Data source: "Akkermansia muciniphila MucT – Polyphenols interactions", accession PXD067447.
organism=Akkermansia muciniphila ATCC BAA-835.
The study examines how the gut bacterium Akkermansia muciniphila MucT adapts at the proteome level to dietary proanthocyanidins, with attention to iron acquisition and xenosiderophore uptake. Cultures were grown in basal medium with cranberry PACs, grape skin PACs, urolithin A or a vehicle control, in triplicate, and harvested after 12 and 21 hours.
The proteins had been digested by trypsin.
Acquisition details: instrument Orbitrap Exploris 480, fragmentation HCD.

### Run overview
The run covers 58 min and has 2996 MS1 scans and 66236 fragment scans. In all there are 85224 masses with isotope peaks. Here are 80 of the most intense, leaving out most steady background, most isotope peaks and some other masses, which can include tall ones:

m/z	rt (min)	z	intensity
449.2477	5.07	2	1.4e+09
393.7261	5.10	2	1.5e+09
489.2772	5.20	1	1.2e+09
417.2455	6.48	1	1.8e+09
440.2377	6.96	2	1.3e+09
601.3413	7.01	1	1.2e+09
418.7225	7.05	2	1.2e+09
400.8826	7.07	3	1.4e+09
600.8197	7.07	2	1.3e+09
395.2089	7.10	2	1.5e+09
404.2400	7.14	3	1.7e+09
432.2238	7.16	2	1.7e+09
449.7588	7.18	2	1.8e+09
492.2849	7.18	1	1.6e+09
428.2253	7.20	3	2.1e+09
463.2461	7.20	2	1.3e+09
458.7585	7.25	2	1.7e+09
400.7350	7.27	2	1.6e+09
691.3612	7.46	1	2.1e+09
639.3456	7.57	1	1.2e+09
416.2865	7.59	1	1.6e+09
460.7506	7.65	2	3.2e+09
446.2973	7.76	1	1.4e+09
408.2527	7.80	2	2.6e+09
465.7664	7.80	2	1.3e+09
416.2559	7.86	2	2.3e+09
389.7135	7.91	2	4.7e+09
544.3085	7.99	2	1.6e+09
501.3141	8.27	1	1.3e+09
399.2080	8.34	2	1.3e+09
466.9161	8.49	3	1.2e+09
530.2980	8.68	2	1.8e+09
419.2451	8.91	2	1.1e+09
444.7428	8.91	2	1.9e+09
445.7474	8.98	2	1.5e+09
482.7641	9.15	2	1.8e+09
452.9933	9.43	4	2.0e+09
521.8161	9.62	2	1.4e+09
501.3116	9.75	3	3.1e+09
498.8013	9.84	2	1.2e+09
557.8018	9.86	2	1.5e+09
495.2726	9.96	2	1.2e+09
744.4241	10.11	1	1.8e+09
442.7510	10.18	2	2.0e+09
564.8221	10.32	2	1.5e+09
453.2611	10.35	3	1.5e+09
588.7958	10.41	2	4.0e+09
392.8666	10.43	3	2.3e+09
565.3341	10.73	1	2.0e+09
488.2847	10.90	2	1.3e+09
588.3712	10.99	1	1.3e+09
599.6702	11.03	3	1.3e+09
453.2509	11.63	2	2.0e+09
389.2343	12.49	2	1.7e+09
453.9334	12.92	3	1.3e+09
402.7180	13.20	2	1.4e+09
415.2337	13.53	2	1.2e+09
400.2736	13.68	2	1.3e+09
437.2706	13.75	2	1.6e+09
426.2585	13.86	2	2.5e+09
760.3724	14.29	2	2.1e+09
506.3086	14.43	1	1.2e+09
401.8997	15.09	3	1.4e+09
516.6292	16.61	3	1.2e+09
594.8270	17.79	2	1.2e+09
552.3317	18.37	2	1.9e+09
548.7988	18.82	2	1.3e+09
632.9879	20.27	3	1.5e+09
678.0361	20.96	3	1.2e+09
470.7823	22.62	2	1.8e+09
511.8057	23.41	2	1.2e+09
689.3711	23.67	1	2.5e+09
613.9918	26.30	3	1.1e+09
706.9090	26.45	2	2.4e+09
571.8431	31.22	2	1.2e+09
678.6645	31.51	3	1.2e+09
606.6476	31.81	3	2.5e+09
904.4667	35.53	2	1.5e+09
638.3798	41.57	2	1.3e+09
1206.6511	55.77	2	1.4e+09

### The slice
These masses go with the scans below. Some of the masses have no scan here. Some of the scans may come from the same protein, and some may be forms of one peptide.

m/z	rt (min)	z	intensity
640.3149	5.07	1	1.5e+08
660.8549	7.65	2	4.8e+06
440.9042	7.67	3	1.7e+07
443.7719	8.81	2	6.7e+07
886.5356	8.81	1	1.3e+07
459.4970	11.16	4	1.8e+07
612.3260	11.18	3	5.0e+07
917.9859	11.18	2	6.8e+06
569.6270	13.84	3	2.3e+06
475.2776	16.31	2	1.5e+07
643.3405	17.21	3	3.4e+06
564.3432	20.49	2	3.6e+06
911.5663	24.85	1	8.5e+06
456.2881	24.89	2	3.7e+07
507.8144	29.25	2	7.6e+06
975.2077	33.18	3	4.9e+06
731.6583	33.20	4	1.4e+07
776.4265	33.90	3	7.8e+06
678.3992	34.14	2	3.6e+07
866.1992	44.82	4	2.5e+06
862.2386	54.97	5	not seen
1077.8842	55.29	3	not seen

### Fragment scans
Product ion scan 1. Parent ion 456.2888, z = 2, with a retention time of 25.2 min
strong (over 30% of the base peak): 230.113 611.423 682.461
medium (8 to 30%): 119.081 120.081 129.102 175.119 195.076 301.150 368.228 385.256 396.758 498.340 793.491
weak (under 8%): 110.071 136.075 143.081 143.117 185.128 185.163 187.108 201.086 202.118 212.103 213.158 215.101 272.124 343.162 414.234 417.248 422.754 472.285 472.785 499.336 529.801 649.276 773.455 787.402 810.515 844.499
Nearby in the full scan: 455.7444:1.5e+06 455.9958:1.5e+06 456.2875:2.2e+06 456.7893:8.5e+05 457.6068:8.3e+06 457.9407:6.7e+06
Candidates:
1. TQAILPLR, 0.99
Protein: DNA gyrase subunit B (gyrB, B2URM5)
Peak labels:
y1 175.12
internal AI 185.13
a2 202.12
b2-H2O 212.10
b2 230.11
b3 301.15
y3-NH3 368.23
y3 385.26
b4 414.23
y4 498.34
y5 611.42
y6 682.46
y7-NH3 793.49
y7 810.52

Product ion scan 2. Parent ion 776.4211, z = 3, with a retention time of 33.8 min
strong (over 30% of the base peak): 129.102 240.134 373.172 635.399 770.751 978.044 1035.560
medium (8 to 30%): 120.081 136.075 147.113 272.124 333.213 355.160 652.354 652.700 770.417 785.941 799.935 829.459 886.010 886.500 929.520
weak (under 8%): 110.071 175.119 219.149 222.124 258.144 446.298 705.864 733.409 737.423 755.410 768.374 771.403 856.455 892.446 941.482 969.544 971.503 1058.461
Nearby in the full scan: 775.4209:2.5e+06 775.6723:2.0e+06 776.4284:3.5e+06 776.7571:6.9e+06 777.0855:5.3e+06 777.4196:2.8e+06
Candidates:
1. EKDPSLSGEDVREGLVAVISVK, 0.90
Protein: DNA gyrase subunit B (gyrB, B2URM5)
Peak labels:
y1-H2O 129.10
y1 147.11
b2-H2O 240.13
b2 258.14
y3 333.21
b3-H2O 355.16
b3 373.17
y4 446.30
y12^2 635.40
y21^3 733.41
p-H2O^3 770.42
p-NH3^3 770.75
y15^2 785.94
y16^2 829.46
y17^2 886.01
y18^2 929.52
b18^2 941.48
y19^2 978.04
y20^2 1035.56
b10 1058.46

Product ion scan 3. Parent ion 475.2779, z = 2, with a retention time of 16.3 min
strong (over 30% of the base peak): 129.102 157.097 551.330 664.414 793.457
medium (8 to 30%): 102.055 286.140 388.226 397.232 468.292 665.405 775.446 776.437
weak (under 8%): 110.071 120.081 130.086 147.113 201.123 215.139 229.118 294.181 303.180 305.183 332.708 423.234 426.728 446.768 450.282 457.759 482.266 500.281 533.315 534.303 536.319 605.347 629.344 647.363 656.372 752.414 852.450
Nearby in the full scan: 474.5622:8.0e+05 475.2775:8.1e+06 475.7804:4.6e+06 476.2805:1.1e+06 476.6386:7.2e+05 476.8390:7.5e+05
Candidates:
1. GVEITRFK, 0.99
Protein: DNA gyrase subunit B (gyrB, B2URM5)
Peak labels:
immonium E 102.06
immonium F 120.08
a2 129.10
y1-NH3 130.09
y1 147.11
b2 157.10
internal VE-CO 201.12
internal IT 215.14
internal VE 229.12
b3 286.14
y2 294.18
y5^2 332.71
y6-H2O^2 388.23
y6^2 397.23
y7^2 446.77
y3 450.28
b5-H2O 482.27
internal EITR 500.28
y4-H2O 533.32
y4-NH3 534.30
y4 551.33
b6 656.37
y5 664.41
y6-H2O 775.45
y6-NH3 776.44
y6 793.46

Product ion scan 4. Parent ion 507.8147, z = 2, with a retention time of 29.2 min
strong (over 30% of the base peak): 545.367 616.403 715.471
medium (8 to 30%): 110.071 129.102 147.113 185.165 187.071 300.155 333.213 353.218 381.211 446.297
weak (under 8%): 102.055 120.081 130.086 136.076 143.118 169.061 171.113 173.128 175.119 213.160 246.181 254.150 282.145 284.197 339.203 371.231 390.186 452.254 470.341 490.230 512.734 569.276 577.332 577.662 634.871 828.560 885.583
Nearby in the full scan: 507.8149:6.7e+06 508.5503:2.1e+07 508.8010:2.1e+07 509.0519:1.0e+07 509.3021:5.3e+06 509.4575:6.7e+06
Relative to scan 2, this peptide measures about 1312.63 Da lighter. Recurring here: scan 2's y1, y3 and y4.
Candidates:
1. EGLVAVISVK, 0.99
Protein: DNA gyrase subunit B (gyrB, B2URM5)
Peak labels:
a1 102.06
y1-H2O 129.10
y1-NH3 130.09
internal GL-CO 143.12
y1 147.11
b2-H2O 169.06
internal GL 171.11
internal LV-CO 185.17
b2 187.07
internal LV 213.16
y2 246.18
b3-H2O 282.15
internal LVA 284.20
b3 300.16
y3 333.21
internal AVIS 371.23
b4-H2O 381.21
y4 446.30
b5-H2O 452.25
y5 545.37
y6 616.40
y7 715.47
y8 828.56
y9 885.58

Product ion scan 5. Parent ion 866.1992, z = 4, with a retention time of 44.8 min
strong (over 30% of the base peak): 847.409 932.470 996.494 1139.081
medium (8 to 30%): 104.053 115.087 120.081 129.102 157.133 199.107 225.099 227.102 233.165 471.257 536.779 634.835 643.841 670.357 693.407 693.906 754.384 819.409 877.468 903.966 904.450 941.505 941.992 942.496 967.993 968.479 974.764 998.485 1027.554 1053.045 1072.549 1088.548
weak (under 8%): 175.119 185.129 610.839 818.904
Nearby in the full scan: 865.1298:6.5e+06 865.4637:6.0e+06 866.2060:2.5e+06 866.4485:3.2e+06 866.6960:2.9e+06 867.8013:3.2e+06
Candidates:
1. ALGSKEIQNMITAIGAGIGEGDDEASFKLDRVR, 0.90
Protein: DNA gyrase subunit B (gyrB, B2URM5)
Peak labels:
immonium M 104.05
immonium F 120.08
a2 157.13
y1 175.12
b2 185.13
b9^2 471.26
b10^2 536.78
y10^2 610.84
b12-H2O^2 634.84
b12^2 643.84
b13-H2O^2 670.36
y13^2 754.38
y14^2 818.90
y14^2 M+1 819.41
y15^2 847.41
y16^2 903.97
y17^2 932.47
b9 941.51
y18^2 967.99
y19^2 996.49
y20^2 1053.05
b10 1072.55
y21^2 1088.55
y22^2 1139.08

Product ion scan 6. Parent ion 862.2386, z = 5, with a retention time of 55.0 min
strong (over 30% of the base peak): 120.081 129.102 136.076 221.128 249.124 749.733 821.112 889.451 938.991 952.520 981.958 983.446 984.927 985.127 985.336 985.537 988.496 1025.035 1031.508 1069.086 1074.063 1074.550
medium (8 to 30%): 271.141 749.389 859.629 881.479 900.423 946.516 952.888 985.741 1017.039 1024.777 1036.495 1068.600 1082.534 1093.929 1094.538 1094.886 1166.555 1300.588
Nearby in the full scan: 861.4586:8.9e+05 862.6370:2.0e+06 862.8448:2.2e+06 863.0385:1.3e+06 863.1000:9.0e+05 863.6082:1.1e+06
Candidates:
1. FSSQTKDKLVNTEIEGVVGNVVYEEIKTYFEENPAMAK, 0.90
Protein: DNA gyrase subunit B (gyrB, B2URM5)
Peak labels:
immonium F 120.08
y1-H2O 129.10
immonium Y 136.08
internal VGN 271.14
b21^3 749.39
b16^2 889.45
y15^2 900.42
b17^2 938.99
y16^2 981.96
b19^2 1017.04
y17^2 1031.51
y9 1036.50
b20^2 1074.06
y20^2 1166.56
y11 1300.59

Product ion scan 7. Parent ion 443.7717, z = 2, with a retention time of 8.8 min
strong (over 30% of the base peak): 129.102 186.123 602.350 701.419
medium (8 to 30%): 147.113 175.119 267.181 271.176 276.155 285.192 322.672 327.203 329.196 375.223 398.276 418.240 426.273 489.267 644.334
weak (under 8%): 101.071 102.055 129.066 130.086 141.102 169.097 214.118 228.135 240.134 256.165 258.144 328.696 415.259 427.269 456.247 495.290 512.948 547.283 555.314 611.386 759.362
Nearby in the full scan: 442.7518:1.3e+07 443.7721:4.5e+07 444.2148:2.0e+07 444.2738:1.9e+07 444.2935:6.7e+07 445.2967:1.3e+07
Candidates:
1. GKVLNVEK, 0.99
Protein: DNA gyrase subunit B (gyrB, B2URM5)
Peak labels:
immonium E 102.06
y1-H2O 129.10
y1-NH3 130.09
y1 147.11
b2-NH3 169.10
b2 186.12
internal NV 214.12
internal LN 228.14
y2-H2O 258.14
b3-H2O 267.18
y2 276.16
b3 285.19
internal VLN 327.20
y3 375.22
b4 398.28
y7^2 415.26
internal VLNV 426.27
internal LNVE 456.25
y4 489.27
b5-NH3 495.29
y5 602.35
b6 611.39
y6 701.42
Apparently also in the isolation window: GADPESVGR [z=2] - b2 129.07, y1 175.12, y4 418.24, y5 547.28, y6 644.33, y7 759.36

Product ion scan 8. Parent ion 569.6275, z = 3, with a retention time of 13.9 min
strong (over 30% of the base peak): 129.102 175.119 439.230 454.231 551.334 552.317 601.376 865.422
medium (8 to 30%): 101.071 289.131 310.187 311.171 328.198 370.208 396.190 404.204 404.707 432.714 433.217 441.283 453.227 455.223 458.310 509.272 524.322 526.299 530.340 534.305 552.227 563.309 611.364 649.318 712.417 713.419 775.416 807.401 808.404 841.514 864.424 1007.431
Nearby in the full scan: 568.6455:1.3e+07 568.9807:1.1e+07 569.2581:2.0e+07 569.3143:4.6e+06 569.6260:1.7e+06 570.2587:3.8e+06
Candidates:
1. KEEYVQDDVALNRK, 0.90
Protein: DNA gyrase subunit B (gyrB, B2URM5)
Peak labels:
immonium Q 101.07
y1-H2O 129.10
y4 530.34
y5 601.38
b5 649.32
b8 1007.43
Apparently also in the isolation window: RPPIFTKGPEDYKR [z=3] - y1 175.12, b5 611.36, b6 712.42, y6 807.40, y7 864.42

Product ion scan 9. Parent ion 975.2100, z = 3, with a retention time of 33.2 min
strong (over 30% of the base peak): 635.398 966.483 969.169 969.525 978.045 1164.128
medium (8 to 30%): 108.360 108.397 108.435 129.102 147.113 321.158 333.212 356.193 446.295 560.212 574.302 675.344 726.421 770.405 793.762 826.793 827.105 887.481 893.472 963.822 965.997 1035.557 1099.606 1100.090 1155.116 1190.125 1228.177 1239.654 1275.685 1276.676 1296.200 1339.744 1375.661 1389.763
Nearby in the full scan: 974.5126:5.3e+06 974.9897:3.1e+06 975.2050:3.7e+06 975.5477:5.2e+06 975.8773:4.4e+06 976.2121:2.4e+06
Compared with scan 2, this peptide measures about 596.37 Da heavier. Recurring here: that scan's y1, y3, y4, y12^2, y19^2 and y20^2. Moved by the same mass, divided by the ion's charge: scan 2's b3 to 969.53 (b9 here), b18^2 to 1239.65 (b24^2 here).
Candidates:
1. ANGLLKEKDPSLSGEDVREGLVAVISVK, 0.90
Protein: DNA gyrase subunit B (gyrB, B2URM5)
Peak labels:
y1-H2O 129.10
y1 147.11
y3 333.21
b4 356.19
y4 446.30
y12^2 635.40
b7 726.42
b15^2 770.41
b9 969.53
y19^2 978.05
y20^2 1035.56
y21^2 1099.61
y22-H2O^2 1155.12
y22^2 1164.13
b23^2 1190.13
y23^2 1228.18
b24^2 1239.65
b25^2 1296.20
b26^2 1339.74

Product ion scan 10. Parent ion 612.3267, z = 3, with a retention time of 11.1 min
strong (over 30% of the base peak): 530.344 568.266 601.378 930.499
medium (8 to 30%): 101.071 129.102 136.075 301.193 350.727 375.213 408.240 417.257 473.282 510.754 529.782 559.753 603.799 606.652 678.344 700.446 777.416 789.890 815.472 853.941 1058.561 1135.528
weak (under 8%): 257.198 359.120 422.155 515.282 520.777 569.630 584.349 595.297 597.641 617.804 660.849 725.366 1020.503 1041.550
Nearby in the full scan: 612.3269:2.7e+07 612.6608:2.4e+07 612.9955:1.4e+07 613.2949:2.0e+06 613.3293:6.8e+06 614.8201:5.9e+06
Compared with scan 8, the neutral mass is about 128.10 Da heavier. Shared peaks include scan 8's y4 and y5. Shifted by that mass: that scan's b5 to 777.42 (b6 here), b8 to 1135.53 (b9 here).
Candidates:
1. KKEEYVQDDVALNRK, 0.99
Protein: DNA gyrase subunit B (gyrB, B2URM5)
Peak labels:
immonium Q 101.07
b2^2 129.10
immonium Y 136.08
b2 257.20
y5^2 301.19
y6^2 350.73
internal QDD 359.12
y7^2 408.24
y3 417.26
internal EEY 422.16
b8^2 510.75
b4 515.28
y9-H2O^2 520.78
y9^2 529.78
y4 530.34
b9-NH3^2 559.75
b9^2 568.27
y14^3 569.63
y5-NH3 584.35
y5 601.38
p-NH3^3 606.65
b10^2 617.80
y11^2 660.85
b5 678.34
y6 700.45
y12^2 725.37
b6 777.42
y13^2 789.89
y7 815.47
y14^2 853.94
y8 930.50
b8 1020.50
y9 1058.56
b9 1135.53

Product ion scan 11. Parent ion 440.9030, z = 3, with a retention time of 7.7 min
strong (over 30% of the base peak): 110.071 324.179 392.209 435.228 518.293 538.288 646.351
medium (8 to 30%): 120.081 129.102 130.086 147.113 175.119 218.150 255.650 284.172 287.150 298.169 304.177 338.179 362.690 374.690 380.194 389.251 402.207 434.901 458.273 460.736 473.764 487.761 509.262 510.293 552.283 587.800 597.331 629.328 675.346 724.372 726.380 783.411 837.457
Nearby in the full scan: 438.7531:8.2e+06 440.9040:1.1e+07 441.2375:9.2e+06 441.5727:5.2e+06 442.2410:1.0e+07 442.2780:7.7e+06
Candidates:
1. RSITHELHEAK, 0.90
Protein: DNA gyrase subunit B (gyrB, B2URM5)
Peak labels:
immonium H 110.07
y1-H2O 129.10
y1-NH3 130.09
y1 147.11
y2 218.15
b5^2 298.17
b6^2 362.69
internal HEL 380.19
p-H2O^3 434.90
p-NH3^3 435.23
b4 458.27
b8^2 487.76
b9^2 552.28
b10^2 587.80
y5 597.33
b6 724.37
y6 726.38
b7 837.46

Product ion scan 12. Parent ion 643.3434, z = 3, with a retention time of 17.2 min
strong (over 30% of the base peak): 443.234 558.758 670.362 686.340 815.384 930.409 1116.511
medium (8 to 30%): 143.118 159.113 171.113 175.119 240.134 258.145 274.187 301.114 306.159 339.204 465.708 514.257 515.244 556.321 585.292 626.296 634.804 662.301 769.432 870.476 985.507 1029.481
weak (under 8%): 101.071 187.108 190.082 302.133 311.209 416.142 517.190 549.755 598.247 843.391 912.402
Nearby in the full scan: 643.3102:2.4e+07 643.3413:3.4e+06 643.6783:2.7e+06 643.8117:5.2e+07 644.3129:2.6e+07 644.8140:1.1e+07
Candidates:
1. ANGLLKEKDPSLSGEDVR, 0.60
Protein: DNA gyrase subunit B (gyrB, B2URM5), if the peptide is right
Peak labels:
y1 175.12
y2 274.19
y6 662.30
Apparently also in the isolation window: DGQDTVNLPGNR [z=2] - b3 301.11, b4 416.14, y4 443.23, b5 517.19, y5 556.32, y6 670.36, y7 769.43, y8 870.48, y9 985.51

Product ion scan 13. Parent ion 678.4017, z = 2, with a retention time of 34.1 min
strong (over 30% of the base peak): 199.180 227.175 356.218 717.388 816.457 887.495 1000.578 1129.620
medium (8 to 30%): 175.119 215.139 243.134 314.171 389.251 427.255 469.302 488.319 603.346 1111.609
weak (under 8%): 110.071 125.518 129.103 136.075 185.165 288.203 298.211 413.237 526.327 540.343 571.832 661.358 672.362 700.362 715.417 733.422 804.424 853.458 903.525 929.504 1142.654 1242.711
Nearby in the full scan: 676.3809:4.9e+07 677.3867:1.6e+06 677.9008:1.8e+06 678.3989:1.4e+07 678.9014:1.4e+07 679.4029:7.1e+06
Candidates:
1. LIELAVNDVTLR, 0.99
Protein: DNA gyrase subunit B (gyrB, B2URM5)
Peak labels:
y1 175.12
a2 199.18
internal TL 215.14
b2 227.18
internal IE 243.13
y2 288.20
internal ELA 314.17
b3 356.22
y3 389.25
internal ELAV 413.24
internal IELA 427.26
b4 469.30
y4 488.32
b5 540.34
y5 603.35
y6-NH3 700.36
y6 717.39
y7 816.46
y8 887.50
y9 1000.58
y10-H2O 1111.61
y10 1129.62
y11 1242.71

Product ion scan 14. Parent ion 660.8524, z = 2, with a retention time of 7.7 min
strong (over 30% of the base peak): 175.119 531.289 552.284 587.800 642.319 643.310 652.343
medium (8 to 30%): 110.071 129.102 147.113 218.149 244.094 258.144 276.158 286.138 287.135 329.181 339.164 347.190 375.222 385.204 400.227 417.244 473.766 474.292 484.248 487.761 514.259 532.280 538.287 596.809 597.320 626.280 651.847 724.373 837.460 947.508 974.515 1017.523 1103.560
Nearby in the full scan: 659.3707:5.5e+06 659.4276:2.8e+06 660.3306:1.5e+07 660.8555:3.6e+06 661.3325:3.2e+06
The same neutral mass as scan 11, at another charge and at about the same time. The peaks in common include that scan's b6, b7, b8^2, b9^2, b10^2, y1 and y2.
Candidates:
1. RSITHELHEAK, 0.99
Protein: DNA gyrase subunit B (gyrB, B2URM5)
Peak labels:
immonium H 110.07
y1-H2O 129.10
y1 147.11
y2 218.15
y3-H2O 329.18
y3 347.19
y4 484.25
b8^2 487.76
b9^2 552.28
b10^2 587.80
p-H2O^2 651.85
p-NH3^2 652.34
b6 724.37
b7 837.46
b8 974.52
b9 1103.56

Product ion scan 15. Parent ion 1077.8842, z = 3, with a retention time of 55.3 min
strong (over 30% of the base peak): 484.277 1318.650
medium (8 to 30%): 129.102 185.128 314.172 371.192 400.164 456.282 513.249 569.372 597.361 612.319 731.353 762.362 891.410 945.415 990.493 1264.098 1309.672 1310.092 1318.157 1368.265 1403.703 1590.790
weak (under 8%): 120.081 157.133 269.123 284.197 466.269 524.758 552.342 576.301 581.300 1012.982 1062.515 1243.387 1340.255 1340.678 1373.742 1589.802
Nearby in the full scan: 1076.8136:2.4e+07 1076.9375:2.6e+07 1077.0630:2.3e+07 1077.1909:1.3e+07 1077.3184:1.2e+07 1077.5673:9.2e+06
Candidates:
1. LAELGIPGNMIVSMDTPLFELVEGEGDKEK, 0.90
Protein: DNA gyrase subunit B (gyrB, B2URM5)
Peak labels:
immonium F 120.08
y1-H2O 129.10
a2 157.13
b2 185.13
internal PGN 269.12
internal LGI 284.20
b3 314.17
internal AELG 371.19
internal PGNM 400.16
a5 456.28
b5-H2O 466.27
b5 484.28
internal PGNMI 513.25
y5 576.30
b6 597.36
internal PGNMIV 612.32
y7 762.36
y8 891.41
y14 1589.80

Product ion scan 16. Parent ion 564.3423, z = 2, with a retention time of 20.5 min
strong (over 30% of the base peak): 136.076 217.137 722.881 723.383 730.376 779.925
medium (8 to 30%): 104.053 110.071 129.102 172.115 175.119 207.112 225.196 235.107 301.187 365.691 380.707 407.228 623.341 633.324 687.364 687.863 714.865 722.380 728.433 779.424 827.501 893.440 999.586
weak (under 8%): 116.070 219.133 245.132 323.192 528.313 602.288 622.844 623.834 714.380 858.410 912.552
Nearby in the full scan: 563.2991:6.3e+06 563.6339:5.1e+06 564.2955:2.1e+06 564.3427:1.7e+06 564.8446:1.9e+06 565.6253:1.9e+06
Candidates:
1. KSALSIGGLPGK, 0.90
Protein: DNA gyrase subunit B (gyrB, B2URM5)
Peak labels:
y1-H2O 129.10
y3 301.19
y6 528.31
y8 728.43
b9 827.50
y10 912.55
y11 999.59
Apparently also in the isolation window: AYYPPEPYK [z=2] - b2 235.11, y3 407.23, y5 633.32, y6 730.38, y7 893.44

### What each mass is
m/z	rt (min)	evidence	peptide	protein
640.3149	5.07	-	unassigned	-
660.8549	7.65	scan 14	RSITHELHEAK	gyrB
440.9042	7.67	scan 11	RSITHELHEAK	gyrB
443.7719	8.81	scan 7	GKVLNVEK	gyrB
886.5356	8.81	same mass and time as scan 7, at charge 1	GKVLNVEK	gyrB
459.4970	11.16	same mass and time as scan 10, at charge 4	KKEEYVQDDVALNRK	gyrB
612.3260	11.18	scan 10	KKEEYVQDDVALNRK	gyrB
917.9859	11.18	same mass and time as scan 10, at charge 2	KKEEYVQDDVALNRK	gyrB
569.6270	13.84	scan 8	KEEYVQDDVALNRK	gyrB
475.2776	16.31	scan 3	GVEITRFK	gyrB
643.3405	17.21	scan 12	ANGLLKEKDPSLSGEDVR (uncertain)	gyrB, if the peptide is right
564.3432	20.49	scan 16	KSALSIGGLPGK	gyrB
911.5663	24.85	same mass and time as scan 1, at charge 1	TQAILPLR	gyrB
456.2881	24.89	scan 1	TQAILPLR	gyrB
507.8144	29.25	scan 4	EGLVAVISVK	gyrB
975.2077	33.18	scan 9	ANGLLKEKDPSLSGEDVREGLVAVISVK	gyrB
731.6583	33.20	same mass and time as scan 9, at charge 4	ANGLLKEKDPSLSGEDVREGLVAVISVK	gyrB
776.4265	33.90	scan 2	EKDPSLSGEDVREGLVAVISVK	gyrB
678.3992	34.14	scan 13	LIELAVNDVTLR	gyrB
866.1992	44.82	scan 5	ALGSKEIQNMITAIGAGIGEGDDEASFKLDRVR	gyrB
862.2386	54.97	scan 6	FSSQTKDKLVNTEIEGVVGNVVYEEIKTYFEENPAMAK	gyrB
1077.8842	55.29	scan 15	LAELGIPGNMIVSMDTPLFELVEGEGDKEK	gyrB

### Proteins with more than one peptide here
- Scans 1, 2, 3, 4, 5, 6, 7, 8, 9, 10, 11, 13, 14, 15 and 16: 14 peptides of DNA gyrase subunit B (gyrB, B2URM5). These scans cover residues 330-357, 363-400, 425-436, 470-485, 491-523, 575-601, 710-720, 729-758 and 779-786 of its 852 residues. Scan 12 may belong here too.